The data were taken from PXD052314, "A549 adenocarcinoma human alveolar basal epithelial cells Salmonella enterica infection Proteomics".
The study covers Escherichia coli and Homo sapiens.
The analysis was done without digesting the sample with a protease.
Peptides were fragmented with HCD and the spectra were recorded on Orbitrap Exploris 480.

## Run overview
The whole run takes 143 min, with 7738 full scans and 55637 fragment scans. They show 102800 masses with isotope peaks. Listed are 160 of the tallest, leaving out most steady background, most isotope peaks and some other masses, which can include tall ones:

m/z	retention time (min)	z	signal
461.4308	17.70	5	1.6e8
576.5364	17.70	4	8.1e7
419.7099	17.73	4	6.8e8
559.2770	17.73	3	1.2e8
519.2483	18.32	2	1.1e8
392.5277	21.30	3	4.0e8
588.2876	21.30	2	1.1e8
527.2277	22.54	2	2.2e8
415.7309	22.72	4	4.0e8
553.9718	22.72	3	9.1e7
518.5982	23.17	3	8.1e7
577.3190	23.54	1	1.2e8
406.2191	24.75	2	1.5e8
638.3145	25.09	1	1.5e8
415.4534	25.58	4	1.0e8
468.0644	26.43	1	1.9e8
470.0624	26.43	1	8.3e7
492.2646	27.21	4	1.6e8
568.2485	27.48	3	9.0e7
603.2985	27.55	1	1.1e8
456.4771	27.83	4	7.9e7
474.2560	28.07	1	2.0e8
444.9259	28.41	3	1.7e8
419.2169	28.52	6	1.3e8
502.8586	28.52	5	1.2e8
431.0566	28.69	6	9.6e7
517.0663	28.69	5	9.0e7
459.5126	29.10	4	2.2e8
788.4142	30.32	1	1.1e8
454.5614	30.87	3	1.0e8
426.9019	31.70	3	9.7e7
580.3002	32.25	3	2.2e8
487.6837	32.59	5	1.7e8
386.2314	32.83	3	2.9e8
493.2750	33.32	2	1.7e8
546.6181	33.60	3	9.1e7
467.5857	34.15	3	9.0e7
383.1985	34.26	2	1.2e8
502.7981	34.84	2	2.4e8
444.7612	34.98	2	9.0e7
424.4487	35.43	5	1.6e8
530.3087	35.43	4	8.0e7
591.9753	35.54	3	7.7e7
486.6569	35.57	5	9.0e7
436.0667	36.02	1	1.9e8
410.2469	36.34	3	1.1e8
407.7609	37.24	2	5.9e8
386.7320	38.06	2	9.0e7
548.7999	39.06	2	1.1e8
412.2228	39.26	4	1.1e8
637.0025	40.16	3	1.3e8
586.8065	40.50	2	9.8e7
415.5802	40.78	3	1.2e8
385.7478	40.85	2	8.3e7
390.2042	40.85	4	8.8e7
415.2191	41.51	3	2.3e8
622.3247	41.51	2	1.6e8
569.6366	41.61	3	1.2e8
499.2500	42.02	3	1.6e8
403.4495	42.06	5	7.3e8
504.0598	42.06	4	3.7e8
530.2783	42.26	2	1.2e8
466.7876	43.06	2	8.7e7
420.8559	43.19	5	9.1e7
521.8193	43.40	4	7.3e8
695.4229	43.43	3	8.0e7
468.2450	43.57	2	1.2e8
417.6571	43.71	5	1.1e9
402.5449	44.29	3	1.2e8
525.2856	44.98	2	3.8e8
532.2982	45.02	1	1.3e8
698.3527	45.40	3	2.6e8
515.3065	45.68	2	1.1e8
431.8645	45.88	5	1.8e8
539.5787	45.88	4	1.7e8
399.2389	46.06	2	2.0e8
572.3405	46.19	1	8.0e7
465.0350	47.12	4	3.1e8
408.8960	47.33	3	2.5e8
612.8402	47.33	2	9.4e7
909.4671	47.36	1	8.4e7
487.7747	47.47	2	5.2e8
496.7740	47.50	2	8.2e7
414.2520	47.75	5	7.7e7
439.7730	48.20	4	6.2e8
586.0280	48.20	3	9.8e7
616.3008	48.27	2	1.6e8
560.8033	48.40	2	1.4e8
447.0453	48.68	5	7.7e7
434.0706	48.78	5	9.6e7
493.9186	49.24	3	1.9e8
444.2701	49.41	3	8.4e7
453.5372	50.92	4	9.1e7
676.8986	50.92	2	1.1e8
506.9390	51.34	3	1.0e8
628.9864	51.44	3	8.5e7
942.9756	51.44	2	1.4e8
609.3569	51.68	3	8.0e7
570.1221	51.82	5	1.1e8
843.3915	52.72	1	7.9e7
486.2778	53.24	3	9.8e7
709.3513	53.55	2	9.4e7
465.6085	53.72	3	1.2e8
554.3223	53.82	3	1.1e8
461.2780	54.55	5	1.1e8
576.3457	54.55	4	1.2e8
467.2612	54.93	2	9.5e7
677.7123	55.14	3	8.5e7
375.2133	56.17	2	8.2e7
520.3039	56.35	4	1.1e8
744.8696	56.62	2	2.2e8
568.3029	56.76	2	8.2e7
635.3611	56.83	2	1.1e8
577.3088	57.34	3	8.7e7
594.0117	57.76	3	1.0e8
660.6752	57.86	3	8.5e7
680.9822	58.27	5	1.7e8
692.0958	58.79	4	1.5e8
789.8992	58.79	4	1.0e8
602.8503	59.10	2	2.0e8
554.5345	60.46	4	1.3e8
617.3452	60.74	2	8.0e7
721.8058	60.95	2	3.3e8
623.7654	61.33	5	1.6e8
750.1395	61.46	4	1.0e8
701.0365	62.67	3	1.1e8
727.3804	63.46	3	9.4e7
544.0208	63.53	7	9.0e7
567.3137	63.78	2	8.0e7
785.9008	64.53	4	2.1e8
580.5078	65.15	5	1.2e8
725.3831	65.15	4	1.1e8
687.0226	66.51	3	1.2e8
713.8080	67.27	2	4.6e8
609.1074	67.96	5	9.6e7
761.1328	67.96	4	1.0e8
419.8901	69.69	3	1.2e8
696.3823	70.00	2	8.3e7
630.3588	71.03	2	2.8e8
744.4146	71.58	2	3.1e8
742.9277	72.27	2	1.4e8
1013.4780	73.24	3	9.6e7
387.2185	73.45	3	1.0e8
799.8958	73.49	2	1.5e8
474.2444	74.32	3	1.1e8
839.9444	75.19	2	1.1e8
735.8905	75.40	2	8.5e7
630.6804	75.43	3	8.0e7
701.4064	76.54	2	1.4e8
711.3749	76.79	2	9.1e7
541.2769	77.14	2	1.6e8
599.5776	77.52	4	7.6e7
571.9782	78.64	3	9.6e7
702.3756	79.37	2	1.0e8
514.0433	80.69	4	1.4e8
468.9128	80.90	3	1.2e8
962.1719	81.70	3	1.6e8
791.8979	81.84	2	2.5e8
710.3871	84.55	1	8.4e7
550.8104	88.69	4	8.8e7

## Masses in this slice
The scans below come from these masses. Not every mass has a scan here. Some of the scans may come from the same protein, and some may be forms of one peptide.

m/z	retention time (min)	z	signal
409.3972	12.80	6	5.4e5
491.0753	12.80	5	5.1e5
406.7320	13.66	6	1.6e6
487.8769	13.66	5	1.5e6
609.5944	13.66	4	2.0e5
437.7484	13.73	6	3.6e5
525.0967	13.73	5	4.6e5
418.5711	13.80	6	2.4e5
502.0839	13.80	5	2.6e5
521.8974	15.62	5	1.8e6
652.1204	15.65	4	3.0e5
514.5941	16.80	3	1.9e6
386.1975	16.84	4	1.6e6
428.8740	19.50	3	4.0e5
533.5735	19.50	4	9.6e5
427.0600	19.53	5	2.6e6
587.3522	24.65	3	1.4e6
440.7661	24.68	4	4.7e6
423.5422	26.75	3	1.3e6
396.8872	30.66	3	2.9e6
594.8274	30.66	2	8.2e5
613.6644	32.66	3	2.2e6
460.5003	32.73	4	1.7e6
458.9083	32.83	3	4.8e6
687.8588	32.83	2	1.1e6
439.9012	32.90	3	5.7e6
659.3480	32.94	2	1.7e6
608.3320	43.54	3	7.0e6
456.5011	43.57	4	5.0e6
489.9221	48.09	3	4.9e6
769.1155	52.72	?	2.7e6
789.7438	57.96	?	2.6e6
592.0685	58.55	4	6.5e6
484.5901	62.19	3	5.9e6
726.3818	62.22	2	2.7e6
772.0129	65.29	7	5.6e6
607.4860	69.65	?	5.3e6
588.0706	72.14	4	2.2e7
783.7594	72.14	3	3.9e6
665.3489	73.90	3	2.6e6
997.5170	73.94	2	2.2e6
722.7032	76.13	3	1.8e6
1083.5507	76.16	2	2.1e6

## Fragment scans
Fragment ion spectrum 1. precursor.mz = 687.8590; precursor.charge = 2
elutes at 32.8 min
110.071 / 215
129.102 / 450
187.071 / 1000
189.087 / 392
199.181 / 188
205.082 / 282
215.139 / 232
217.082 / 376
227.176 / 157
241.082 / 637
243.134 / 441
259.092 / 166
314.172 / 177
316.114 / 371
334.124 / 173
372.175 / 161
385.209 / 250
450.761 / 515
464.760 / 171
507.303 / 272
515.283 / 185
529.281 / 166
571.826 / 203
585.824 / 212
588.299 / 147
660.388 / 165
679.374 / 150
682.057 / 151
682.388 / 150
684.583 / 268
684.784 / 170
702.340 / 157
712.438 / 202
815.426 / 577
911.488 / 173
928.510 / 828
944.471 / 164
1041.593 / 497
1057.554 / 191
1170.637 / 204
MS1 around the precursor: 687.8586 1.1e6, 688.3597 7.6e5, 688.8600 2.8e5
Peptide matches:
1) SEDKKNIILEEG 99%
Assignments: y2-H2O = 187.07 | a2 = 189.09 | int(II-CO) = 199.18 | y2 = 205.08 | int(LE-CO) = 215.14 | b2 = 217.08 | int(II) = 227.18 | int(EE-H2O) = 241.08 | int(LE) = 243.13 | int(EE) = 259.09 | y3-H2O = 316.11 | y3 = 334.12 | int(LEE) = 372.18 | b8(2+) = 464.76 | b10(2+) = 585.82 | b5 = 588.30 | b6 = 702.34 | b7 = 815.43 | b8-NH3 = 911.49 | b8 = 928.51 | b9 = 1041.59 | b10 = 1170.64

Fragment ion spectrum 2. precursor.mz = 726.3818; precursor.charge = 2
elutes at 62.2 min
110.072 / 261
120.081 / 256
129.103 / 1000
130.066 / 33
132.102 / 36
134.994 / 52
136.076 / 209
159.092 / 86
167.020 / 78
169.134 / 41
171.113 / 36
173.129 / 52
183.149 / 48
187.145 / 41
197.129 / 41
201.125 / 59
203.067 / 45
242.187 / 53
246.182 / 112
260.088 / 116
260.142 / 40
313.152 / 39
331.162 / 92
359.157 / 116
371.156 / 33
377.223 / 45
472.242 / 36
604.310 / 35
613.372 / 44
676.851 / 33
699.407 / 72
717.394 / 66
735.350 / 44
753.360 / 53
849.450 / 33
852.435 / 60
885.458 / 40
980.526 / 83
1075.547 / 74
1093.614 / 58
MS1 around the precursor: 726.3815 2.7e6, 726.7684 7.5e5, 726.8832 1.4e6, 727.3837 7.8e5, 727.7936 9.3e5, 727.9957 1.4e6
Peptide matches:
1) SDGVIKVFNDMKV 99%
Assignments: imm F = 120.08 | b2 = 203.07 | y2 = 246.18 | b3 = 260.09 | a4 = 331.16 | b4 = 359.16 | y3 = 377.22 | b5 = 472.24 | b7 = 699.41 | y6-H2O = 735.35 | y6 = 753.36 | y7 = 852.44 | y8 = 980.53 | b10 = 1075.55 | y9 = 1093.61

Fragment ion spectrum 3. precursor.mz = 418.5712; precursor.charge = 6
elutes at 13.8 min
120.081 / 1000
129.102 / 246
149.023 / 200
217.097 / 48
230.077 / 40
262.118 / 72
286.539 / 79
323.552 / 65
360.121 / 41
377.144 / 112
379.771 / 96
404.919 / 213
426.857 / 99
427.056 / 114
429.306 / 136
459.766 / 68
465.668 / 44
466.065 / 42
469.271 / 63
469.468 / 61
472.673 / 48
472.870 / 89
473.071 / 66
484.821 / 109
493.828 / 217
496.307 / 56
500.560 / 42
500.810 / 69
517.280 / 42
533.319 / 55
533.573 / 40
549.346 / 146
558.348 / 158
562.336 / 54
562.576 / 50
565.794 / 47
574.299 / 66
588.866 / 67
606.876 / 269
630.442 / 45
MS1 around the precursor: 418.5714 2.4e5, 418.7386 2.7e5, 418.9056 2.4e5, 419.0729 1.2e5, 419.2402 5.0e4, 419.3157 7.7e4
Peptide matches:
1) FNDMKVRKSSTPEEVKKRKKA 90%
Assignments: imm F = 120.08 | int(ND) = 230.08 | b2 = 262.12 | y7(3+) = 286.54 | b3-NH3 = 360.12 | b3 = 377.14 | y6(2+) = 379.77 | y10(3+) = 404.92 | y7(2+) = 429.31 | y8-H2O(2+) = 484.82 | y8(2+) = 493.83 | y9-H2O(2+) = 549.35 | y9(2+) = 558.35 | y10(2+) = 606.88 | y5 = 630.44

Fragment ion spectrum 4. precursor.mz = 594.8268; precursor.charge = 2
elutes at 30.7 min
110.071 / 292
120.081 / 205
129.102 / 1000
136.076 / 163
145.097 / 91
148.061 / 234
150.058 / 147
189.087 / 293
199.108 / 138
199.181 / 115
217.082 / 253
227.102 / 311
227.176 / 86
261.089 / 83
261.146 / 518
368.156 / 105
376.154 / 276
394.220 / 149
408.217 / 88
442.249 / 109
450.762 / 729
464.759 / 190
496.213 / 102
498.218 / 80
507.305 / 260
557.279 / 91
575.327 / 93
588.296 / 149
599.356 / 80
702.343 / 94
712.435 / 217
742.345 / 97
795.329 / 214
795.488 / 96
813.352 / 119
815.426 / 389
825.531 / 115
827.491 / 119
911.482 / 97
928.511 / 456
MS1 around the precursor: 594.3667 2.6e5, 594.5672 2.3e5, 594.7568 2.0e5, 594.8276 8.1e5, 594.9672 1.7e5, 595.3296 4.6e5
Against scan 1, the neutral mass is about 186.06 Da lighter. Recurring here: that scan's b2, b5, b6, b7, b8 and b8(2+). Moved by the same mass: scan 1's y3 to 148.06 (y1 here).
Peptide matches:
1) SEDKKNIILE 99%
Assignments: y1 = 148.06 | a2 = 189.09 | b2 = 217.08 | y2 = 261.15 | b7(2+) = 408.22 | b8(2+) = 464.76 | b5 = 588.30 | b6 = 702.34 | b7 = 815.43 | b8-NH3 = 911.48 | b8 = 928.51

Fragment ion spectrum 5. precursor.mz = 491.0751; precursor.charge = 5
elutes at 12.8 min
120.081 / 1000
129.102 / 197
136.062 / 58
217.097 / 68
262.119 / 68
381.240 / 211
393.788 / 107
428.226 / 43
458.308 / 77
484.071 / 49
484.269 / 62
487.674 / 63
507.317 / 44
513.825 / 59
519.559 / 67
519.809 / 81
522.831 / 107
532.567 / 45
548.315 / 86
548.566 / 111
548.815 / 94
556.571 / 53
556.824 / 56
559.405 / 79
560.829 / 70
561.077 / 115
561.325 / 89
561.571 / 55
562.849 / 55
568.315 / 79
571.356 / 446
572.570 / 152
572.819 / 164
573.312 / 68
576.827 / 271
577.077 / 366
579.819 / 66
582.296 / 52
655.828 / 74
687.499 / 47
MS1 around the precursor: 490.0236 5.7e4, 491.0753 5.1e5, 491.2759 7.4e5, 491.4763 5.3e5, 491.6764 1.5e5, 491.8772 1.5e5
Peptide matches:
1) FNDM[+15.9949]KVRKSSTPEEVKKRKK 90%
Assignments: imm F = 120.08 | y1-H2O = 129.10 | b2 = 262.12 | y9(3+) = 381.24 | y6(2+) = 393.79 | y7(2+) = 458.31 | parent-NH3(5+) = 487.67 | y8-H2O(2+) = 513.83 | y8(2+) = 522.83 | y4 = 559.41 | y9-NH3(2+) = 562.85 | y9(2+) = 571.36 | b11(2+) = 655.83 | y5 = 687.50

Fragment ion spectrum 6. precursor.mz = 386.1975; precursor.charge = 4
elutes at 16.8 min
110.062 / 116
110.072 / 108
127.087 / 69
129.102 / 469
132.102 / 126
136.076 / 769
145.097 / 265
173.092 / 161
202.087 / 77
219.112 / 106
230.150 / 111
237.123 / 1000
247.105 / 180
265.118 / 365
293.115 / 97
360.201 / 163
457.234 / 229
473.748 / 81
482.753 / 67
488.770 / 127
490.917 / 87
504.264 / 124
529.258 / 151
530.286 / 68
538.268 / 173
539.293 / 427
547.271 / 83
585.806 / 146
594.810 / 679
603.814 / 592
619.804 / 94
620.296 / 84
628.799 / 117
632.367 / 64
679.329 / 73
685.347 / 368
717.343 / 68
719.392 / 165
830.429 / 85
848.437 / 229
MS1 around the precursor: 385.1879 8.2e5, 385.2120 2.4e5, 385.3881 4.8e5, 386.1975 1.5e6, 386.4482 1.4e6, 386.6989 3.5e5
Peptide matches:
1) ATYETKESKKEDL 99%
Assignments: y1 = 132.10 | imm Y = 136.08 | a2 = 145.10 | b2 = 173.09 | int(TK) = 230.15 | int(TY-CO) = 237.12 | int(TY) = 265.12 | int(YE) = 293.12 | y6(2+) = 360.20 | y11(3+) = 457.23 | y8(2+) = 488.77 | y12(3+) = 490.92 | y4 = 504.26 | y9-H2O(2+) = 530.29 | y9(2+) = 539.29 | y10-H2O(2+) = 594.81 | y10(2+) = 603.81 | y5 = 632.37 | y11(2+) = 685.35 | y6 = 719.39 | y7-H2O = 830.43 | y7 = 848.44

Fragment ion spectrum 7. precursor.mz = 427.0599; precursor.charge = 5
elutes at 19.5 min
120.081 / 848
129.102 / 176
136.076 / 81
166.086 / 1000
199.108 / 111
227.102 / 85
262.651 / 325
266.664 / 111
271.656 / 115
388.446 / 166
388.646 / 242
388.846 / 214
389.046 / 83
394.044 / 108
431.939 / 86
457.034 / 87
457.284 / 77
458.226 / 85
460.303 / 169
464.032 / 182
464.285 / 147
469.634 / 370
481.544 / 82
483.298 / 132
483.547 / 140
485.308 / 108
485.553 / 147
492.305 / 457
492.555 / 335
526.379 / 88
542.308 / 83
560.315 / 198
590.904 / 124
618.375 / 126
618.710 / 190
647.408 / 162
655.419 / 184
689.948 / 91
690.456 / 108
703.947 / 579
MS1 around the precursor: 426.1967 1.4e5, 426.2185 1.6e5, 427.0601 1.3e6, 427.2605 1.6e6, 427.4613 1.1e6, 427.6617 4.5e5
Peptide matches:
1) RKSSTPEEVKKRKKAVLF 90%
Assignments: imm F = 120.08 | y1 = 166.09 | b5-H2O(2+) = 271.66 | b8(2+) = 458.23 | int(EVKK) = 485.31 | y12(3+) = 492.31 | b5-H2O = 542.31 | b5 = 560.32 | b16(3+) = 618.38 | b16(3+) 13C = 618.71

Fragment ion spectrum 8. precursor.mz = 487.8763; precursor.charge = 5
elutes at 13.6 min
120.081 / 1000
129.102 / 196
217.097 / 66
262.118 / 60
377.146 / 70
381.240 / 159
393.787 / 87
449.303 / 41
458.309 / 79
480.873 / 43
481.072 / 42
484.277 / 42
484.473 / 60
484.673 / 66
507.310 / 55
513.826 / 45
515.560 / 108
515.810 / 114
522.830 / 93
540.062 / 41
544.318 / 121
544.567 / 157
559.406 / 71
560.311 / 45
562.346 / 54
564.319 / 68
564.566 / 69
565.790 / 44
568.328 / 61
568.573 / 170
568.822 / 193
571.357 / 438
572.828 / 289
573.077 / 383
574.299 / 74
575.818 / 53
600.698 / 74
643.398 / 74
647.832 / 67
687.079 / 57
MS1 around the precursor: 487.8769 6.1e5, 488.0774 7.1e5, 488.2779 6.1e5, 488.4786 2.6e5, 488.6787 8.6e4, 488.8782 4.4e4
Relative to scan 5, the neutral mass is about 15.99 Da lighter. The peaks in common include that scan's b2, y4, y6(2+), y7(2+), y8(2+), y9(2+) and y9(3+). Moved by the same mass, divided by the ion's charge: that scan's b11(2+) to 647.83.
Peptide matches:
1) FNDMKVRKSSTPEEVKKRKK 90%
Assignments: imm F = 120.08 | y1-H2O = 129.10 | b2 = 262.12 | b3 = 377.15 | y9(3+) = 381.24 | y6(2+) = 393.79 | y7-H2O(2+) = 449.30 | y7(2+) = 458.31 | parent-H2O(5+) = 484.28 | parent-NH3(5+) = 484.47 | parent-NH3(5+) 13C = 484.67 | y8-H2O(2+) = 513.83 | y8(2+) = 522.83 | y4 = 559.41 | y9-H2O(2+) = 562.35 | y9(2+) = 571.36 | y15(3+) = 600.70 | y16(3+) = 643.40 | b11(2+) = 647.83 | y17(3+) = 687.08

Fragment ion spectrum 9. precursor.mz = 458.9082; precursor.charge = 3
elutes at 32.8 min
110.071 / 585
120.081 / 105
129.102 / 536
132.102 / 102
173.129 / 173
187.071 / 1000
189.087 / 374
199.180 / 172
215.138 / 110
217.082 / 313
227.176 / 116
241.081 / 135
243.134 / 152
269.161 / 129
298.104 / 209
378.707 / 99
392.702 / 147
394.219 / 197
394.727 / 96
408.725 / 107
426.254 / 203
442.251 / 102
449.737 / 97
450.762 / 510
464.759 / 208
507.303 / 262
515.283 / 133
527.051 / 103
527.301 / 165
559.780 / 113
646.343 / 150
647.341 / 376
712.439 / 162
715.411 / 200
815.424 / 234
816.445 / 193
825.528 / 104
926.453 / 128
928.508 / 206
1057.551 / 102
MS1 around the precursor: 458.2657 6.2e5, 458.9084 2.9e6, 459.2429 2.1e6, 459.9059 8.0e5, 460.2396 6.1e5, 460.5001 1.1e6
Same neutral mass as scan 1, at another charge and at about the same time. Shared peaks include scan 1's b2, b7, b8 and b8(2+).
Peptide matches:
1) SEDKKNIILEEG 90%
Assignments: y2-H2O = 187.07 | a2 = 189.09 | b2 = 217.08 | b8(2+) = 464.76 | b7 = 815.42 | b8 = 928.51

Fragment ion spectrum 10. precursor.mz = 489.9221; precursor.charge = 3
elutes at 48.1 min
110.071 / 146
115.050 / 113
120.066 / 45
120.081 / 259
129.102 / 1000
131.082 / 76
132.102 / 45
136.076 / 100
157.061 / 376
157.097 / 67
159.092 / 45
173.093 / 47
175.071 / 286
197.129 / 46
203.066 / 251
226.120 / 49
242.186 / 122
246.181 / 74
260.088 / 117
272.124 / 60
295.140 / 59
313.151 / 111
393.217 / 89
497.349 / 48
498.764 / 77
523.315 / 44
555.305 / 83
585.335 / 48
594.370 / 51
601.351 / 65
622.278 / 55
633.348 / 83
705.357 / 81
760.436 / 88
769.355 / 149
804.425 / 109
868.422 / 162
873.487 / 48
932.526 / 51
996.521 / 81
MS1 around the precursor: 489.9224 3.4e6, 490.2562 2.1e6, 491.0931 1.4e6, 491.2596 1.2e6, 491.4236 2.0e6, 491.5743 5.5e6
Relative to scan 2, the neutral mass is about 16.00 Da heavier. Shared peaks include that scan's b2, b3 and y2. Moved by the same mass: that scan's y3 to 393.22, y6 to 769.36, y7 to 868.42, y8 to 996.52.
Peptide matches:
1) SDGVIKVFNDM[+15.9949]KV 99%
Assignments: imm F = 120.08 | a2 = 175.07 | b2 = 203.07 | y2 = 246.18 | b3 = 260.09 | int(DGV) = 272.12 | y3 = 393.22 | y8(2+) = 498.76 | y9(2+) = 555.31 | y11-CH4SO(2+) = 601.35 | y11(2+) = 633.35 | y6-CH4SO = 705.36 | y6 = 769.36 | y7-CH4SO = 804.43 | y7 = 868.42 | y8-CH4SO = 932.53 | y8 = 996.52

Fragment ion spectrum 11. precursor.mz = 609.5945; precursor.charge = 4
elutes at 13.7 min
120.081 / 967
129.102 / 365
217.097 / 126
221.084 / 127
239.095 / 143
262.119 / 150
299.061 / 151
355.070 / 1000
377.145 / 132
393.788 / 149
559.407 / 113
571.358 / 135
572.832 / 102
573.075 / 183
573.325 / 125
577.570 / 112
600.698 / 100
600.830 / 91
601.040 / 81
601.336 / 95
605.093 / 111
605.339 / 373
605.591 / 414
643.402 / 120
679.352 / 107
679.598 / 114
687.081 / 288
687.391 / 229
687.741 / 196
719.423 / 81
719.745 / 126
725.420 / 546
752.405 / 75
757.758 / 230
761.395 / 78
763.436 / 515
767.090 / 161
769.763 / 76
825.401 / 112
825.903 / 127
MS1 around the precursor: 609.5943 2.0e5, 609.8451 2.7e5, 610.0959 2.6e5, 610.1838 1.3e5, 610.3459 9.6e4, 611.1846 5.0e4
The same neutral mass as scan 8, at another charge and at about the same time. Shared peaks include scan 8's b2, b3, y4, y6(2+), y9(2+), y15(3+), y16(3+) and y17(3+).
Peptide matches:
1) FNDMKVRKSSTPEEVKKRKK 90%
Assignments: imm F = 120.08 | y1-H2O = 129.10 | b2 = 262.12 | b3 = 377.15 | y6(2+) = 393.79 | y4 = 559.41 | y9(2+) = 571.36 | y19(4+) = 572.83 | y15(3+) = 600.70 | parent-H2O(4+) = 605.09 | parent-NH3(4+) = 605.34 | parent-NH3(4+) 13C = 605.59 | y16(3+) = 643.40 | y17(3+) = 687.08 | y18(3+) = 725.42 | y19(3+) = 763.44 | b14(2+) = 825.40 | b14(2+) 13C = 825.90

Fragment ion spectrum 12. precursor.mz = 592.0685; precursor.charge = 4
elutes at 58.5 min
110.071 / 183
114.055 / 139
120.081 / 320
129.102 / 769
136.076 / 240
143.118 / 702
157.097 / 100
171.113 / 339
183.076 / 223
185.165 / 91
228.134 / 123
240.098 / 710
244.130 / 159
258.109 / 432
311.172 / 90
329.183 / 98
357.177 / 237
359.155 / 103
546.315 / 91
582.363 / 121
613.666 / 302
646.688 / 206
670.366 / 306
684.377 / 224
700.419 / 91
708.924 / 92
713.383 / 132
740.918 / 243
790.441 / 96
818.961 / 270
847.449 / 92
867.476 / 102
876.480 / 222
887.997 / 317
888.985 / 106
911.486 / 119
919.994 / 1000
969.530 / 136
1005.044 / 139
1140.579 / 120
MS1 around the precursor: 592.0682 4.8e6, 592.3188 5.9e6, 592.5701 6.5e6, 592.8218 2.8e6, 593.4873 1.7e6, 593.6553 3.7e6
Peptide matches:
1) [+42.0106]-ASGVAVSDGVIKVFNDM[+15.9949]KVRKS 99%
Assignments: b1 = 114.06 | imm F = 120.08 | int(GV-CO) = 129.10 | int(VA-CO) = 143.12 | int(GV) = 157.10 | int(VA) = 171.11 | b2-H2O = 183.08 | int(GVA) = 228.13 | b3-H2O = 240.10 | int(SGV) = 244.13 | b3 = 258.11 | a4 = 329.18 | b4 = 357.18 | int(VSDG) = 359.16 | y14(3+) = 546.32 | y16(3+) = 613.67 | y17(3+) = 646.69 | y18(3+) = 670.37 | y11(2+) = 684.38 | y12-CH4SO(2+) = 708.92 | y12(2+) = 740.92 | y14(2+) = 818.96 | y15-H2O(2+) = 867.48 | y15(2+) = 876.48 | y16-CH4SO(2+) = 888.00 | y16-NH3(2+) = 911.49 | y16(2+) = 919.99 | y17(2+) = 969.53 | y18(2+) = 1005.04 | y9 = 1140.58

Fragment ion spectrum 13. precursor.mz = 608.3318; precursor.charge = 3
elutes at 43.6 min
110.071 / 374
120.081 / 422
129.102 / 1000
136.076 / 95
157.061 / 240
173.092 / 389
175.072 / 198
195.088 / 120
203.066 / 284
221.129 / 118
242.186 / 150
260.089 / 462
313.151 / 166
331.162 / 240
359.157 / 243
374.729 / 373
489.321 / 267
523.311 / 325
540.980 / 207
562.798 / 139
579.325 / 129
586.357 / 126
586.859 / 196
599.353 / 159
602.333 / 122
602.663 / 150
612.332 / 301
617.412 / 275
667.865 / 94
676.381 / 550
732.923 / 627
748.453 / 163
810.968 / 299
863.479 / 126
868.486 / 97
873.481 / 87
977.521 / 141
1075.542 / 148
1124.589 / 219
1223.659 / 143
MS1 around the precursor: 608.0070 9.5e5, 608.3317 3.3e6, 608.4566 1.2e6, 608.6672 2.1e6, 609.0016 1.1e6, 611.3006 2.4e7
Against scan 2, the neutral mass is about 371.22 Da heavier. Shared peaks include that scan's b2, b3, b4 and b10. Shifted by that mass: that scan's y2 to 617.41 (y5 here), y3 to 748.45 (y6 here), y6 to 1124.59 (y9 here), y7 to 1223.66 (y10 here).
Peptide matches:
1) SDGVIKVFNDMKVRKS 99%
Assignments: imm F = 120.08 | a2 = 175.07 | b2 = 203.07 | int(IK) = 242.19 | b3 = 260.09 | a4 = 331.16 | b4 = 359.16 | y6(2+) = 374.73 | y14(3+) = 540.98 | y9(2+) = 562.80 | y15(3+) = 579.33 | parent-H2O(3+) = 602.33 | parent-NH3(3+) = 602.66 | y10(2+) = 612.33 | y5 = 617.41 | y11-NH3(2+) = 667.87 | y11(2+) = 676.38 | y12(2+) = 732.92 | y6 = 748.45 | y14(2+) = 810.97 | y7 = 863.48 | y15(2+) = 868.49 | y8 = 977.52 | b10 = 1075.54 | y9 = 1124.59 | y10 = 1223.66

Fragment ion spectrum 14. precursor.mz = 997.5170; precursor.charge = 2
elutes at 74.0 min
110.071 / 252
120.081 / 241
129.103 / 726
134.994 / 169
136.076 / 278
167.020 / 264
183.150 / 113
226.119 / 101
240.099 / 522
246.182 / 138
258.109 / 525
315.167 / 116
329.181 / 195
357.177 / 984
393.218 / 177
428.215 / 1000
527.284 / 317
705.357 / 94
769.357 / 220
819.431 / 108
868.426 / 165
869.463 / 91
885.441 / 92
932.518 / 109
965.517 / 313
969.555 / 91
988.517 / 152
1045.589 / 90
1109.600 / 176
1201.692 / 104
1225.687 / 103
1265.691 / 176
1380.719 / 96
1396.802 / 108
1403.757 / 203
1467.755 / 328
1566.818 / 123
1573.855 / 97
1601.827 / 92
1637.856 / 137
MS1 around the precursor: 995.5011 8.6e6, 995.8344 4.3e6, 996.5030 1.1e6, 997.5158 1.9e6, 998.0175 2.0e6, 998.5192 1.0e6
Against scan 12, this peptide measures about 371.23 Da lighter. Shared peaks include scan 12's b3 and b4. Shifted by that mass, divided by the ion's charge: scan 12's y9 to 769.36 (y6 here), y18(2+) to 819.43 (y15(2+) here).
Peptide matches:
1) [+42.0106]-ASGVAVSDGVIKVFNDM[+15.9949]KV 99%
Assignments: imm F = 120.08 | b3-H2O = 240.10 | y2 = 246.18 | b3 = 258.11 | int(SGVA) = 315.17 | a4 = 329.18 | b4 = 357.18 | y3 = 393.22 | b5 = 428.22 | b6 = 527.28 | y6-CH4SO = 705.36 | y6 = 769.36 | y15(2+) = 819.43 | y7 = 868.43 | b10 = 885.44 | y8-CH4SO = 932.52 | parent-CH4SO(2+) = 965.52 | parent-H2O(2+) = 988.52 | y9 = 1109.60 | y11-CH4SO = 1201.69 | b13 = 1225.69 | y11 = 1265.69 | y12 = 1380.72 | y13-CH4SO = 1403.76 | y13 = 1467.76 | y14 = 1566.82 | y15-CH4SO = 1573.86 | b16 = 1601.83 | y15 = 1637.86

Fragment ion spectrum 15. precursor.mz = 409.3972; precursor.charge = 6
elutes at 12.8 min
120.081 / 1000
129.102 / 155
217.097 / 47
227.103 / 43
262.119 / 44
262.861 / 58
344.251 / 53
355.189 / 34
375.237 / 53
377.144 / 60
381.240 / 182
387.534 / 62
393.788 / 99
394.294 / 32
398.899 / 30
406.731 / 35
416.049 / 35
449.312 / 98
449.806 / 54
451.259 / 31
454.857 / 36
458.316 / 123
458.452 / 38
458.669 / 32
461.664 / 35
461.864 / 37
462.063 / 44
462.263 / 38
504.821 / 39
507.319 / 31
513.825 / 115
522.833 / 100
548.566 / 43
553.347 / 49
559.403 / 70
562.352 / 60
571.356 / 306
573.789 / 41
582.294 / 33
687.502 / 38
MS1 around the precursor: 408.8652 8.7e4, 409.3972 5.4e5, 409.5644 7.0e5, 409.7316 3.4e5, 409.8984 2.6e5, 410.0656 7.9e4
The same neutral mass as scan 5, at another charge and at about the same time. The peaks in common include that scan's b2, y4, y5, y6(2+), y7(2+), y8(2+), y9(2+) and y9(3+).
Peptide matches:
1) FNDM[+15.9949]KVRKSSTPEEVKKRKK 90%
Assignments: imm F = 120.08 | y1-H2O = 129.10 | int(PE) = 227.10 | b2 = 262.12 | y6(3+) = 262.86 | y5(2+) = 344.25 | b3 = 377.14 | y9(3+) = 381.24 | y6(2+) = 393.79 | y7(2+) = 458.32 | y8-H2O(2+) = 513.83 | y8(2+) = 522.83 | y4 = 559.40 | y9-H2O(2+) = 562.35 | y9(2+) = 571.36 | y5 = 687.50

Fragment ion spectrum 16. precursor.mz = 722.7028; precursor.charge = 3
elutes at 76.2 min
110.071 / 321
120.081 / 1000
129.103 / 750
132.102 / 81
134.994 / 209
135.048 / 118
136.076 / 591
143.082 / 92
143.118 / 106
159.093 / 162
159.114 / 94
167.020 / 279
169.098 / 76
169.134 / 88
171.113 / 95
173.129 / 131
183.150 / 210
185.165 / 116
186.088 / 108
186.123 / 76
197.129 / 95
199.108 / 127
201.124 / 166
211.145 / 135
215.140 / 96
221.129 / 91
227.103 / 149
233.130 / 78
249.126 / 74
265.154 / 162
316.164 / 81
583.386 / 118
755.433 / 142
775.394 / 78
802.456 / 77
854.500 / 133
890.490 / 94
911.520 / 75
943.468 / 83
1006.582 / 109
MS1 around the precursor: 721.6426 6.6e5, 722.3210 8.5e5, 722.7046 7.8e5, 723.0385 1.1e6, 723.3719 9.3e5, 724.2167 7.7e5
Peptide matches:
1) KEILVGDVGQTVDDPYATFV 90%
Assignments: imm F = 120.08 | imm Y = 136.08 | y2 = 265.15 | b5 = 583.39 | b7 = 755.43 | b15-NH3(2+) = 775.39 | b8 = 854.50 | b9 = 911.52

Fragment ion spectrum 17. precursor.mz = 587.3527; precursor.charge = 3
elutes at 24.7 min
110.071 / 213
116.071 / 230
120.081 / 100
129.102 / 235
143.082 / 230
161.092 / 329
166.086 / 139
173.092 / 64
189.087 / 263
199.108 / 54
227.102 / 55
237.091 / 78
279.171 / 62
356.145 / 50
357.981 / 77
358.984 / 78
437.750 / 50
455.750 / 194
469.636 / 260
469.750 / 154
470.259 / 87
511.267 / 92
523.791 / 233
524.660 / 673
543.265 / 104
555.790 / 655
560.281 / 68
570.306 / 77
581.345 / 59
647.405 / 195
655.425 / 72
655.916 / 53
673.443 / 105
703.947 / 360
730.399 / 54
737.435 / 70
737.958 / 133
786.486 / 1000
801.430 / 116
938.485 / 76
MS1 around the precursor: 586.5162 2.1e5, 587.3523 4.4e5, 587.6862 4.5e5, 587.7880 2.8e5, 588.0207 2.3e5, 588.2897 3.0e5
Peptide matches:
1) STPEEVKKRKKAVLF 90%
Assignments: imm F = 120.08 | a2 = 161.09 | y1 = 166.09 | b2 = 189.09 | y2 = 279.17 | int(PEE) = 356.15 | y13(3+) = 524.66 | parent-H2O(3+) = 581.35 | y11(2+) = 673.44 | y12(2+) = 737.96 | y13(2+) = 786.49

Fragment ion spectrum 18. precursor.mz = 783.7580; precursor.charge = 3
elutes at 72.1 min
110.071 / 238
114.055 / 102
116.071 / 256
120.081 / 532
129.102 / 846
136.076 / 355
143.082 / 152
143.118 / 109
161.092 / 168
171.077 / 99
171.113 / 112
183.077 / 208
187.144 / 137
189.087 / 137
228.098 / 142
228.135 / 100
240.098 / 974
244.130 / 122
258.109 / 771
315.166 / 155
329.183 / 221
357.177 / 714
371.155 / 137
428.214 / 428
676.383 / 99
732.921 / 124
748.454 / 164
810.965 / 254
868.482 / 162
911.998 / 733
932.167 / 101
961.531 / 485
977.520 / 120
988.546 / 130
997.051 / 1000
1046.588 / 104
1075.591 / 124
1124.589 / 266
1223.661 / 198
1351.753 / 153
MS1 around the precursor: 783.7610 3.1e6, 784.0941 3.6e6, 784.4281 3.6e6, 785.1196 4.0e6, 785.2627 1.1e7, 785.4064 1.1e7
Compared with scan 12, this peptide measures about 15.99 Da lighter. Shared peaks include that scan's b1, b3 and b4. Moved by the same mass, divided by the ion's charge: that scan's y9 to 1124.59, y11(2+) to 676.38, y12(2+) to 732.92, y14(2+) to 810.97, y15(2+) to 868.48.
Peptide matches:
1) [+42.0106]-ASGVAVSDGVIKVFNDMKVRKS 99%
Assignments: b1 = 114.06 | imm F = 120.08 | int(VA-CO) = 143.12 | int(VA) = 171.11 | b2-H2O = 183.08 | int(GVA) = 228.14 | b3-H2O = 240.10 | int(SGV) = 244.13 | b3 = 258.11 | int(SGVA) = 315.17 | a4 = 329.18 | b4 = 357.18 | b5 = 428.21 | y11(2+) = 676.38 | y12(2+) = 732.92 | y6 = 748.45 | y14(2+) = 810.97 | y15(2+) = 868.48 | y16(2+) = 912.00 | y17(2+) = 961.53 | y8 = 977.52 | y18-NH3(2+) = 988.55 | y18(2+) = 997.05 | y19(2+) = 1046.59 | y9 = 1124.59 | y10 = 1223.66 | y11 = 1351.75

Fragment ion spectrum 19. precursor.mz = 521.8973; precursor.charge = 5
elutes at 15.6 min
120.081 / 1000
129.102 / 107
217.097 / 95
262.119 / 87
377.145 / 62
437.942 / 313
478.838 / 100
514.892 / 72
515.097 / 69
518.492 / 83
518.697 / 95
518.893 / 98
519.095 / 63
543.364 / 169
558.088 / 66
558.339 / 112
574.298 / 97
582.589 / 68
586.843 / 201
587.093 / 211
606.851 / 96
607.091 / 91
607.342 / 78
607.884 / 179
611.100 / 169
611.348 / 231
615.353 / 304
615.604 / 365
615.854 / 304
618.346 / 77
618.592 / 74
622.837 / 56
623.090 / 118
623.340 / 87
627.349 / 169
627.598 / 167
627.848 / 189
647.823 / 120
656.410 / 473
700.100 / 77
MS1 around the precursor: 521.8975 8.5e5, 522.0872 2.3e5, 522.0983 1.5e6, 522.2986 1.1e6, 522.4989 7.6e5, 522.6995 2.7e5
Against scan 3, this peptide measures about 99.07 Da heavier. Shared peaks include scan 3's b2 and b3. Shifted by that mass, divided by the ion's charge: that scan's y7(2+) to 478.84 (y8(2+) here), y8(2+) to 543.36 (y9(2+) here), y9(2+) to 607.88 (y10(2+) here), y10(2+) to 656.41 (y11(2+) here), y10(3+) to 437.94 (y11(3+) here).
Peptide matches:
1) FNDMKVRKSSTPEEVKKRKKAV 90%
Assignments: imm F = 120.08 | b2 = 262.12 | b3 = 377.15 | y11(3+) = 437.94 | y8(2+) = 478.84 | parent-NH3(5+) = 518.49 | parent-NH3(5+) 13C = 518.70 | parent-NH3(5+) 13C2 = 518.89 | parent-NH3(5+) 13C3 = 519.10 | y9(2+) = 543.36 | y10(2+) = 607.88 | y11(2+) = 656.41 | y18(3+) = 700.10

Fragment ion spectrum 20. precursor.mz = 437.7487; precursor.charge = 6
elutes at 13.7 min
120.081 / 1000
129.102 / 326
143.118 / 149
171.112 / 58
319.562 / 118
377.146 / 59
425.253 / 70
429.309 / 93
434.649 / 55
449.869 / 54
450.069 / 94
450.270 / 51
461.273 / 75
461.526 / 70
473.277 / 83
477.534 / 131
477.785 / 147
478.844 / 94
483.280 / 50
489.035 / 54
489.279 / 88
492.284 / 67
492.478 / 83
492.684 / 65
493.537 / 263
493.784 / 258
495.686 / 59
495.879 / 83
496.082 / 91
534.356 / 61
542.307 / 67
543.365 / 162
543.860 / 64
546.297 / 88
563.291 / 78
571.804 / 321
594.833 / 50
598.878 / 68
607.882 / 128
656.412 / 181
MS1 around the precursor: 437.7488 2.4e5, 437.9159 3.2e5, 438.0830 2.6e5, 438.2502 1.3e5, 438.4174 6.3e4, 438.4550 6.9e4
Relative to scan 19, the neutral mass is about 16.00 Da heavier. Recurring here: scan 19's b3, y8(2+), y9(2+), y10(2+) and y11(2+).
Peptide matches:
1) FNDM[+15.9949]KVRKSSTPEEVKKRKKAV 90%
Assignments: imm F = 120.08 | y2-H2O = 171.11 | y8(3+) = 319.56 | b3 = 377.15 | y7(2+) = 429.31 | y8(2+) = 478.84 | y9-H2O(2+) = 534.36 | y9(2+) = 543.37 | y10-H2O(2+) = 598.88 | y10(2+) = 607.88 | y11(2+) = 656.41

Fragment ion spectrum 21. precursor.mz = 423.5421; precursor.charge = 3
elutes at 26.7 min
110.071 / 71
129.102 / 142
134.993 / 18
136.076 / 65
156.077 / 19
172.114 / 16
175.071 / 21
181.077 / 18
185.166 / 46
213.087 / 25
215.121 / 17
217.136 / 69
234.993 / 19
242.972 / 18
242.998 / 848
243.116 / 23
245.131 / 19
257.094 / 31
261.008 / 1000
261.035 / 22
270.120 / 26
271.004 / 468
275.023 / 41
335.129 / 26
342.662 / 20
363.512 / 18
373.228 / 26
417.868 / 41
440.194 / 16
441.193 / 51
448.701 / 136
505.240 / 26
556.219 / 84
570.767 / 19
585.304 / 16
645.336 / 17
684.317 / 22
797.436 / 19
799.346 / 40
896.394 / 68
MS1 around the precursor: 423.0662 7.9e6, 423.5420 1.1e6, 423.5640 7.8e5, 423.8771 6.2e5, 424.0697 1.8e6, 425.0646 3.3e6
Peptide matches:
1) KMLPDKDCRY 99%
Assignments: imm Y = 136.08 | b2-NH3 = 243.12 | y5(2+) = 342.66 | b3 = 373.23 | parent-NH3(3+) = 417.87 | y7-NH3(2+) = 440.19 | y3 = 441.19 | y7(2+) = 448.70 | y8(2+) = 505.24 | y4 = 556.22 | y9(2+) = 570.77 | b5 = 585.30 | y5 = 684.32 | y6 = 799.35 | y7 = 896.39

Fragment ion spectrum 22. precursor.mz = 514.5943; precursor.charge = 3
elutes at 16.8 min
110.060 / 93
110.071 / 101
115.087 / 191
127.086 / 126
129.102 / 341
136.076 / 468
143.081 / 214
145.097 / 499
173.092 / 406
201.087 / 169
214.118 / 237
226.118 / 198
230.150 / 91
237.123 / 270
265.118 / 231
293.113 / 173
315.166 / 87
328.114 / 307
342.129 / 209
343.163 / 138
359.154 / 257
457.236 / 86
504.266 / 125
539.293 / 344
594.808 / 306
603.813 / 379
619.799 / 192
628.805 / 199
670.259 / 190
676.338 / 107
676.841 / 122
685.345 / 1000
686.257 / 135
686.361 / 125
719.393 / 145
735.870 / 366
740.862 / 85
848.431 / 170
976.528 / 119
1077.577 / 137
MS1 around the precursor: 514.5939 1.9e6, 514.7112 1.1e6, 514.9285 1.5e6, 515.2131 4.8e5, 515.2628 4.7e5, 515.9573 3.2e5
The same neutral mass as scan 6, at another charge and at about the same time. The peaks in common include that scan's b2, y4, y6, y7, y9(2+), y10(2+), y11(2+) and y11(3+).
Peptide matches:
1) ATYETKESKKEDL 99%
Assignments: imm Y = 136.08 | a2 = 145.10 | b2 = 173.09 | int(TK) = 230.15 | int(TY-CO) = 237.12 | int(TY) = 265.12 | int(YE) = 293.11 | y11(3+) = 457.24 | y4 = 504.27 | y9(2+) = 539.29 | y10-H2O(2+) = 594.81 | y10(2+) = 603.81 | y11(2+) = 685.35 | y6 = 719.39 | y12(2+) = 735.87 | y7 = 848.43 | y8 = 976.53 | y9 = 1077.58

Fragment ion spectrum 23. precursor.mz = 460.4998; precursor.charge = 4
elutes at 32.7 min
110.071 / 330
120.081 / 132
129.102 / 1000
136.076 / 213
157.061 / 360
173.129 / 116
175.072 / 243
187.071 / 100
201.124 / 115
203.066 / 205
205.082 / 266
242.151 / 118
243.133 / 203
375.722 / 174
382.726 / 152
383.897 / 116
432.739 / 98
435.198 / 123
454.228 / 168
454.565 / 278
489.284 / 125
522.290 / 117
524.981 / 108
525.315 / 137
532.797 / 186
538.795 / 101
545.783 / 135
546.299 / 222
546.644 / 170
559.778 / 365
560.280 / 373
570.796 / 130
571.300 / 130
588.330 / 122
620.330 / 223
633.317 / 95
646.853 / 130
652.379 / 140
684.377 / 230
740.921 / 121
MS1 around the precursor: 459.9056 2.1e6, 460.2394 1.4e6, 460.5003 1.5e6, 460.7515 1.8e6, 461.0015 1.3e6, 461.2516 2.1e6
Against scan 13, the neutral mass is about 16.00 Da heavier. Recurring here: scan 13's b2. Shifted by that mass, divided by the ion's charge: that scan's y6(2+) to 382.73, y9(2+) to 570.80, y10(2+) to 620.33, y11(2+) to 684.38, y12(2+) to 740.92.
Peptide matches:
1) SDGVIKVFNDM[+15.9949]KVRKS 90%
Assignments: imm F = 120.08 | a2 = 175.07 | b2 = 203.07 | y6(2+) = 382.73 | b5-H2O = 454.23 | int(KVFN) = 489.28 | y9-CH4SO(2+) = 538.80 | y9(2+) = 570.80 | y9(2+) 13C = 571.30 | y10-CH4SO(2+) = 588.33 | y10(2+) = 620.33 | y11-CH4SO(2+) = 652.38 | y11(2+) = 684.38 | y12(2+) = 740.92

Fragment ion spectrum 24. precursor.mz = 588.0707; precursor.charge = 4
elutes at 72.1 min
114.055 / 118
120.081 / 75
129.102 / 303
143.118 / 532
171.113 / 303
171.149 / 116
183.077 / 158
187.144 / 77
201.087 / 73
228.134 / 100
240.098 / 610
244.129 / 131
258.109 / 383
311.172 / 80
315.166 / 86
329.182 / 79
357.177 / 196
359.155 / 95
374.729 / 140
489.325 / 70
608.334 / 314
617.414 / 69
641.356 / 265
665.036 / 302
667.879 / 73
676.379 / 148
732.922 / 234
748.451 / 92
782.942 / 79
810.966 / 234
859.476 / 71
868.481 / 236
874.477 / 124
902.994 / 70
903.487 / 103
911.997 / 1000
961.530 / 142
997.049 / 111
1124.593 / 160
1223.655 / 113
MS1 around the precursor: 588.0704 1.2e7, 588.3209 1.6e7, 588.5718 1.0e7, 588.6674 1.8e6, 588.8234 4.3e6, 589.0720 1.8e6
Same neutral mass as scan 18, in a different charge state and at about the same time. The peaks in common include scan 18's y10, y11(2+), y12(2+), y14(2+), y15(2+), y16(2+), y17(2+) and y18(2+).
Peptide matches:
1) [+42.0106]-ASGVAVSDGVIKVFNDMKVRKS 99%
Assignments: b1 = 114.06 | imm F = 120.08 | int(VA-CO) = 143.12 | int(VA) = 171.11 | b2-H2O = 183.08 | b2 = 201.09 | int(GVA) = 228.13 | b3-H2O = 240.10 | int(SGV) = 244.13 | b3 = 258.11 | int(SGVA) = 315.17 | a4 = 329.18 | b4 = 357.18 | int(VSDG) = 359.16 | y6(2+) = 374.73 | y16(3+) = 608.33 | y5 = 617.41 | y17(3+) = 641.36 | y18(3+) = 665.04 | y11(2+) = 676.38 | y12(2+) = 732.92 | y6 = 748.45 | y14(2+) = 810.97 | y15-H2O(2+) = 859.48 | y15(2+) = 868.48 | y16-H2O(2+) = 902.99 | y16-NH3(2+) = 903.49 | y16(2+) = 912.00 | y17(2+) = 961.53 | y18(2+) = 997.05 | y9 = 1124.59 | y10 = 1223.66

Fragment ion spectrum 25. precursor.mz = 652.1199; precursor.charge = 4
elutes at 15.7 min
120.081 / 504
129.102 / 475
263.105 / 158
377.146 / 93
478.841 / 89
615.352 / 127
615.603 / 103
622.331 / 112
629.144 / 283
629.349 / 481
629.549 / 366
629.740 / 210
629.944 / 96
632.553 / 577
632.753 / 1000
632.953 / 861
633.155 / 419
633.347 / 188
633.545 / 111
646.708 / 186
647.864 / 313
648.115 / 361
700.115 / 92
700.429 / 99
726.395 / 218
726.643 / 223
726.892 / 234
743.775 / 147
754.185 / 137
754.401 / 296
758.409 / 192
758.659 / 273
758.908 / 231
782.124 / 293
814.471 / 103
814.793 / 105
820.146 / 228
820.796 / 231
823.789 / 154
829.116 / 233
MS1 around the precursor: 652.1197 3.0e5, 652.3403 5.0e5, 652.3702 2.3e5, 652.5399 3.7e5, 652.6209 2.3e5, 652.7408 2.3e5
Relative to scan 11, the neutral mass is about 170.10 Da heavier. Recurring here: that scan's b3. Moved by the same mass, divided by the ion's charge: scan 11's y6(2+) to 478.84 (y8(2+) here), y17(3+) to 743.78 (y19(3+) here), y18(3+) to 782.12 (y20(3+) here), y19(3+) to 820.15 (y21(3+) here), y19(4+) to 615.35 (y21(4+) here).
Peptide matches:
1) FNDMKVRKSSTPEEVKKRKKAV 60%
2) something else 40%
Assignments: imm F = 120.08 | b3 = 377.15 | y8(2+) = 478.84 | y21(4+) = 615.35 | y21(4+) 13C = 615.60 | parent-NH3(4+) = 647.86 | parent-NH3(4+) 13C = 648.12 | y19(3+) = 743.78 | y20(3+) = 782.12 | y21(3+) = 820.15

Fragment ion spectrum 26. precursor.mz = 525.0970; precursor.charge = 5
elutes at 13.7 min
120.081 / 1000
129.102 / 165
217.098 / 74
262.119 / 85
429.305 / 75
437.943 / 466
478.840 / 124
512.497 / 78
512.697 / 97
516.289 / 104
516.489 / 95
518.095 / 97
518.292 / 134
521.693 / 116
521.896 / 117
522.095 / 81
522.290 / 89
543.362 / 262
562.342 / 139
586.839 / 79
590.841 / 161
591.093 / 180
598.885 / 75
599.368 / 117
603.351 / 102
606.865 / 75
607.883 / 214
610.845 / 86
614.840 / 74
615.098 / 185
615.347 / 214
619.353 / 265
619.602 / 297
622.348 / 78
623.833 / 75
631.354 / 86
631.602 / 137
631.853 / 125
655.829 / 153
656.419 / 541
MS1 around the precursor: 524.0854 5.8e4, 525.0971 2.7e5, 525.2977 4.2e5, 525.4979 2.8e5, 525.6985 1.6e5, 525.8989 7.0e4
Same neutral mass as scan 20, at another charge and at about the same time. The peaks in common include scan 20's y7(2+), y8(2+), y9(2+) and y10(2+).
Peptide matches:
1) FNDM[+15.9949]KVRKSSTPEEVKKRKKAV 90%
Assignments: imm F = 120.08 | b2 = 262.12 | y7(2+) = 429.31 | y11(3+) = 437.94 | y8(2+) = 478.84 | parent-NH3(5+) = 521.69 | parent-NH3(5+) 13C = 521.90 | parent-NH3(5+) 13C2 = 522.10 | y9(2+) = 543.36 | y10-H2O(2+) = 598.89 | y10-NH3(2+) = 599.37 | y10(2+) = 607.88 | b11(2+) = 655.83

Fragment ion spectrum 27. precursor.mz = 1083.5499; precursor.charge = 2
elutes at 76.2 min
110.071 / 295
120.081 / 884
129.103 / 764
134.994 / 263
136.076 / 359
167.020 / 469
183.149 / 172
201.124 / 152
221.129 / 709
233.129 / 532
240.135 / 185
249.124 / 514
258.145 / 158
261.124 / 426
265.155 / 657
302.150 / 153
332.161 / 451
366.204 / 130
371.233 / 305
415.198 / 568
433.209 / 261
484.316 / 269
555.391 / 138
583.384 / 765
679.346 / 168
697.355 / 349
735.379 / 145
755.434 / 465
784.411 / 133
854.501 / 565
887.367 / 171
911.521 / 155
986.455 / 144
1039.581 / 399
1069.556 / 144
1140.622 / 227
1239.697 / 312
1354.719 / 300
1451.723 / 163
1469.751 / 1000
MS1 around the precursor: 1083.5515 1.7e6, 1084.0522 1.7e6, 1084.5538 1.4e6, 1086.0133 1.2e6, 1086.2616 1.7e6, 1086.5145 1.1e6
Same neutral mass as scan 16, in a different charge state and at about the same time. The peaks in common include that scan's b5, b7, b8, b9 and y2.
Peptide matches:
1) KEILVGDVGQTVDDPYATFV 99%
Assignments: imm F = 120.08 | imm Y = 136.08 | int(TV) = 201.12 | int(TF-CO) = 221.13 | int(PY-CO) = 233.13 | b2-H2O = 240.14 | int(TF) = 249.12 | b2 = 258.15 | int(PY) = 261.12 | y2 = 265.16 | int(PYA) = 332.16 | y3 = 366.20 | b3 = 371.23 | int(PYAT) = 433.21 | b4 = 484.32 | a5 = 555.39 | b5 = 583.38 | y6-H2O = 679.35 | y6 = 697.36 | b14(2+) = 735.38 | b7 = 755.43 | b8 = 854.50 | b9 = 911.52 | b10 = 1039.58 | b11 = 1140.62 | b12 = 1239.70 | b13 = 1354.72 | b14-H2O = 1451.72 | b14 = 1469.75

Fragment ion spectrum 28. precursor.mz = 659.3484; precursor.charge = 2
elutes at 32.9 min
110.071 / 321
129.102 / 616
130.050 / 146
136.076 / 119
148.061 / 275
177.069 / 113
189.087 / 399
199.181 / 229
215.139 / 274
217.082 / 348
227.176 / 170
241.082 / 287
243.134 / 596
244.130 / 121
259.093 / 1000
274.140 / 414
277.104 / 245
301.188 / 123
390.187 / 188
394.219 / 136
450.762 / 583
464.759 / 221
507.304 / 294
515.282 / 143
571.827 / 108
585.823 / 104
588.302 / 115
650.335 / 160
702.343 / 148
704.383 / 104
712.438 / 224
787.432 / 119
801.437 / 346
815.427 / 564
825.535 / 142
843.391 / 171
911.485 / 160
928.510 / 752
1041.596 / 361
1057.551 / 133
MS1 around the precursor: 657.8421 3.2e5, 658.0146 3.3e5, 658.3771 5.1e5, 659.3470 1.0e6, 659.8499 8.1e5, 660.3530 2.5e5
Compared with scan 9, the neutral mass is about 57.02 Da lighter. Shared peaks include scan 9's b2, b7, b8 and b8(2+).
Peptide matches:
1) SEDKKNIILEE 99%
Assignments: y1-H2O = 130.05 | y1 = 148.06 | a2 = 189.09 | int(II-CO) = 199.18 | int(LE-CO) = 215.14 | b2 = 217.08 | int(II) = 227.18 | int(LE) = 243.13 | int(DK) = 244.13 | y2-H2O = 259.09 | y2 = 277.10 | y3 = 390.19 | b8(2+) = 464.76 | b10(2+) = 585.82 | b5 = 588.30 | b6 = 702.34 | a7 = 787.43 | b7 = 815.43 | b8-NH3 = 911.49 | b8 = 928.51 | b9 = 1041.60

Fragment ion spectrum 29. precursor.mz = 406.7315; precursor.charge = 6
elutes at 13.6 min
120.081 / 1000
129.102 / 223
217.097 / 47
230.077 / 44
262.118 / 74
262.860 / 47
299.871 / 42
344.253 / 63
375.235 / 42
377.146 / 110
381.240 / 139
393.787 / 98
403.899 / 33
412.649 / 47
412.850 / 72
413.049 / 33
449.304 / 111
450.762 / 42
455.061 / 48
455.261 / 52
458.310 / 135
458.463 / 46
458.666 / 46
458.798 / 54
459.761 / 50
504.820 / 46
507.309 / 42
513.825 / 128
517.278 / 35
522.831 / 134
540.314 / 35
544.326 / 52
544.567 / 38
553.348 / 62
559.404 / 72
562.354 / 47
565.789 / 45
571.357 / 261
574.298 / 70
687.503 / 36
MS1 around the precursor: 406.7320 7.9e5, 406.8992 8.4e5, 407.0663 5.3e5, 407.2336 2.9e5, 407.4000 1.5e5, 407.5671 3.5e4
The same neutral mass as scan 8, in a different charge state and at about the same time. Recurring here: that scan's b2, b3, y4, y6(2+), y7(2+), y8(2+), y9(2+) and y9(3+).
Peptide matches:
1) FNDMKVRKSSTPEEVKKRKK 90%
Assignments: imm F = 120.08 | y1-H2O = 129.10 | int(ND) = 230.08 | b2 = 262.12 | y6(3+) = 262.86 | y5(2+) = 344.25 | b3 = 377.15 | y9(3+) = 381.24 | y6(2+) = 393.79 | parent-NH3(6+) = 403.90 | y7-H2O(2+) = 449.30 | y7(2+) = 458.31 | y8-H2O(2+) = 513.83 | y8(2+) = 522.83 | y4 = 559.40 | y9-H2O(2+) = 562.35 | y9(2+) = 571.36 | y5 = 687.50

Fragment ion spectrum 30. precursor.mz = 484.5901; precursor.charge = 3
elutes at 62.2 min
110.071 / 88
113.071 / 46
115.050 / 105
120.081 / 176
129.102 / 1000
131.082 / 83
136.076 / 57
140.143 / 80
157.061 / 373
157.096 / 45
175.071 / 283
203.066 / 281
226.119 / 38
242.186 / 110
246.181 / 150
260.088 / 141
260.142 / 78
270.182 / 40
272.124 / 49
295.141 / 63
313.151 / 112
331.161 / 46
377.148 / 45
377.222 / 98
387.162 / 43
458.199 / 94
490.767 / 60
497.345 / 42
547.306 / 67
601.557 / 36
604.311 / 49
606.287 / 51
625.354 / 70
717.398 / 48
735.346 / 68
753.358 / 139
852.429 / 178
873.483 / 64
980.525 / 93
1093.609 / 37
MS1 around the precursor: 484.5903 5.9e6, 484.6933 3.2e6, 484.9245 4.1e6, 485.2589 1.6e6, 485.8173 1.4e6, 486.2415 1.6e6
The same neutral mass as scan 2, in a different charge state and at about the same time. Shared peaks include that scan's b2, b3, y2, y3, y6, y7, y8 and y9.
Peptide matches:
1) SDGVIKVFNDMKV 99%
Assignments: imm F = 120.08 | int(GV-CO) = 129.10 | int(GV) = 157.10 | a2 = 175.07 | b2 = 203.07 | int(IK) = 242.19 | y2 = 246.18 | b3 = 260.09 | int(MK) = 260.14 | int(GVI) = 270.18 | int(DGV) = 272.12 | int(FND) = 377.15 | y3 = 377.22 | y8(2+) = 490.77 | y9(2+) = 547.31 | y5 = 606.29 | y11(2+) = 625.35 | y6-H2O = 735.35 | y6 = 753.36 | y7 = 852.43 | y8 = 980.53 | y9 = 1093.61

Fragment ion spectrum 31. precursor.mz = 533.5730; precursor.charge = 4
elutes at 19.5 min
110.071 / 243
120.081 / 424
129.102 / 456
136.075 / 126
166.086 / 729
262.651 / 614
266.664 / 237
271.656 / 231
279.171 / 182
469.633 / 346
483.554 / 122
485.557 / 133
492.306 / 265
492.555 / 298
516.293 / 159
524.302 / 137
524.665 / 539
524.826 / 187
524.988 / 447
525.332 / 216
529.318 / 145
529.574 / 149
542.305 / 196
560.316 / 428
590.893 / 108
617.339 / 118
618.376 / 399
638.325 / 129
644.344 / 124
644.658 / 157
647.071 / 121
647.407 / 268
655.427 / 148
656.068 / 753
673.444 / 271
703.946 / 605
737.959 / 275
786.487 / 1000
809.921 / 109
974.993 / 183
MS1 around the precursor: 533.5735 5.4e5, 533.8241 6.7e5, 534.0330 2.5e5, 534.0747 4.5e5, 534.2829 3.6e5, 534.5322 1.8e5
The same neutral mass as scan 7, at another charge and at about the same time. Shared peaks include that scan's b5, b16(3+), y1 and y12(3+).
Peptide matches:
1) RKSSTPEEVKKRKKAVLF 90%
Assignments: imm F = 120.08 | y1 = 166.09 | b5-H2O(2+) = 271.66 | y2 = 279.17 | y12(3+) = 492.31 | y13(3+) = 524.67 | parent-NH3(4+) = 529.32 | parent-NH3(4+) 13C = 529.57 | b5-H2O = 542.31 | b5 = 560.32 | b16(3+) = 618.38 | b17(3+) = 656.07 | y11(2+) = 673.44 | y12(2+) = 737.96 | y13(2+) = 786.49

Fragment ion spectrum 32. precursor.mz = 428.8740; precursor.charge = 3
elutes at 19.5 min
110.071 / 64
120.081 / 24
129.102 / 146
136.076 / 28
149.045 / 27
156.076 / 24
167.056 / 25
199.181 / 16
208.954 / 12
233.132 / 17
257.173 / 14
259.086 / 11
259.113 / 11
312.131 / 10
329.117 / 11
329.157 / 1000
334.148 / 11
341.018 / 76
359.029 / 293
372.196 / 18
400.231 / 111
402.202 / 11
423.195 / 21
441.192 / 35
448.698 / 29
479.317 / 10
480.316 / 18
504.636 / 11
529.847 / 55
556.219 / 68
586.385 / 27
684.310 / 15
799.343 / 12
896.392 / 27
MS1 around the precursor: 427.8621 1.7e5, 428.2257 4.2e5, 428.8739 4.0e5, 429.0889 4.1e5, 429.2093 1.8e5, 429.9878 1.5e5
Relative to scan 21, this peptide measures about 16.00 Da heavier. Shared peaks include scan 21's y3, y4, y5, y6, y7 and y7(2+).
Peptide matches:
1) KM[+15.9949]LPDKDCRY 90%
Assignments: imm Y = 136.08 | b2-NH3 = 259.11 | y5-NH3(2+) = 334.15 | b3-NH3 = 372.20 | parent-NH3(3+) = 423.20 | y3 = 441.19 | y7(2+) = 448.70 | y4 = 556.22 | y5 = 684.31 | y6 = 799.34 | y7 = 896.39

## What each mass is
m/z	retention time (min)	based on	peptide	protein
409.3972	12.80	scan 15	FNDM[+15.9949]KVRKSSTPEEVKKRKK	CFL1
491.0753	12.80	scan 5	FNDM[+15.9949]KVRKSSTPEEVKKRKK	CFL1
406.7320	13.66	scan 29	FNDMKVRKSSTPEEVKKRKK	CFL1
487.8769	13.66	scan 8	FNDMKVRKSSTPEEVKKRKK	CFL1
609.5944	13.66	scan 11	FNDMKVRKSSTPEEVKKRKK	CFL1
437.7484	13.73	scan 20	FNDM[+15.9949]KVRKSSTPEEVKKRKKAV	CFL1
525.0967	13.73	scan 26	FNDM[+15.9949]KVRKSSTPEEVKKRKKAV	CFL1
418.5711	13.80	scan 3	FNDMKVRKSSTPEEVKKRKKA	CFL1
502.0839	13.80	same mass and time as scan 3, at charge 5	FNDMKVRKSSTPEEVKKRKKA	CFL1
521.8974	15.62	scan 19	FNDMKVRKSSTPEEVKKRKKAV	CFL1
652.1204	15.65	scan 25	FNDMKVRKSSTPEEVKKRKKAV (uncertain)	CFL1, if the peptide is right
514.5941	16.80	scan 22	ATYETKESKKEDL	CFL1 (or a close relative)
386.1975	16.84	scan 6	ATYETKESKKEDL	CFL1 (or a close relative)
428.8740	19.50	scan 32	KM[+15.9949]LPDKDCRY	CFL1
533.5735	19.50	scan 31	RKSSTPEEVKKRKKAVLF	CFL1
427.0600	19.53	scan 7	RKSSTPEEVKKRKKAVLF	CFL1
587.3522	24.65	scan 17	STPEEVKKRKKAVLF	CFL1
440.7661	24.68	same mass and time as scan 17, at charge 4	STPEEVKKRKKAVLF	CFL1
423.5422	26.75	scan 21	KMLPDKDCRY	CFL1
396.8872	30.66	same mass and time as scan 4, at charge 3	SEDKKNIILE	CFL1
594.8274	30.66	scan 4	SEDKKNIILE	CFL1
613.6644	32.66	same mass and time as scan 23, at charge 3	SDGVIKVFNDM[+15.9949]KVRKS	CFL1
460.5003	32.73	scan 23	SDGVIKVFNDM[+15.9949]KVRKS	CFL1
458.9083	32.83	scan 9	SEDKKNIILEEG	CFL1
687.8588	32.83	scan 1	SEDKKNIILEEG	CFL1
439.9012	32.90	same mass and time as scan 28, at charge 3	SEDKKNIILEE	CFL1
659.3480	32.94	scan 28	SEDKKNIILEE	CFL1
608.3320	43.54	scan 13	SDGVIKVFNDMKVRKS	CFL1
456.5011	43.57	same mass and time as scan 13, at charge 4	SDGVIKVFNDMKVRKS	CFL1
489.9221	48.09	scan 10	SDGVIKVFNDM[+15.9949]KV	CFL1
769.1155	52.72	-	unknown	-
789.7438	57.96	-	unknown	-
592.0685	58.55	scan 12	[+42.0106]-ASGVAVSDGVIKVFNDM[+15.9949]KVRKS	CFL1
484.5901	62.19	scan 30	SDGVIKVFNDMKV	CFL1
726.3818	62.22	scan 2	SDGVIKVFNDMKV	CFL1
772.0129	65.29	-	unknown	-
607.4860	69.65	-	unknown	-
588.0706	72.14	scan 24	[+42.0106]-ASGVAVSDGVIKVFNDMKVRKS	CFL1
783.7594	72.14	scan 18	[+42.0106]-ASGVAVSDGVIKVFNDMKVRKS	CFL1
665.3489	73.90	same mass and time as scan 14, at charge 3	[+42.0106]-ASGVAVSDGVIKVFNDM[+15.9949]KV	CFL1
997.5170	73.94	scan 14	[+42.0106]-ASGVAVSDGVIKVFNDM[+15.9949]KV	CFL1
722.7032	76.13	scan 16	KEILVGDVGQTVDDPYATFV	CFL1
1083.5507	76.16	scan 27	KEILVGDVGQTVDDPYATFV	CFL1

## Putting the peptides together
- Scans 1, 2, 3, 4, 5, 6, 7, 8, 9, 10, 11, 12, 13, 14, 15, 16, 17, 18, 19, 20, 21, 22, 23, 24, 26, 27, 28, 29, 30, 31 and 32: 15 peptides of Cofilin-1 (CFL1, P23528). These scans cover residues 2-38, 41-82 and 87-99 of its 166 residues. 1 of the peptides could also come from a close relative. Scan 25 may belong here too.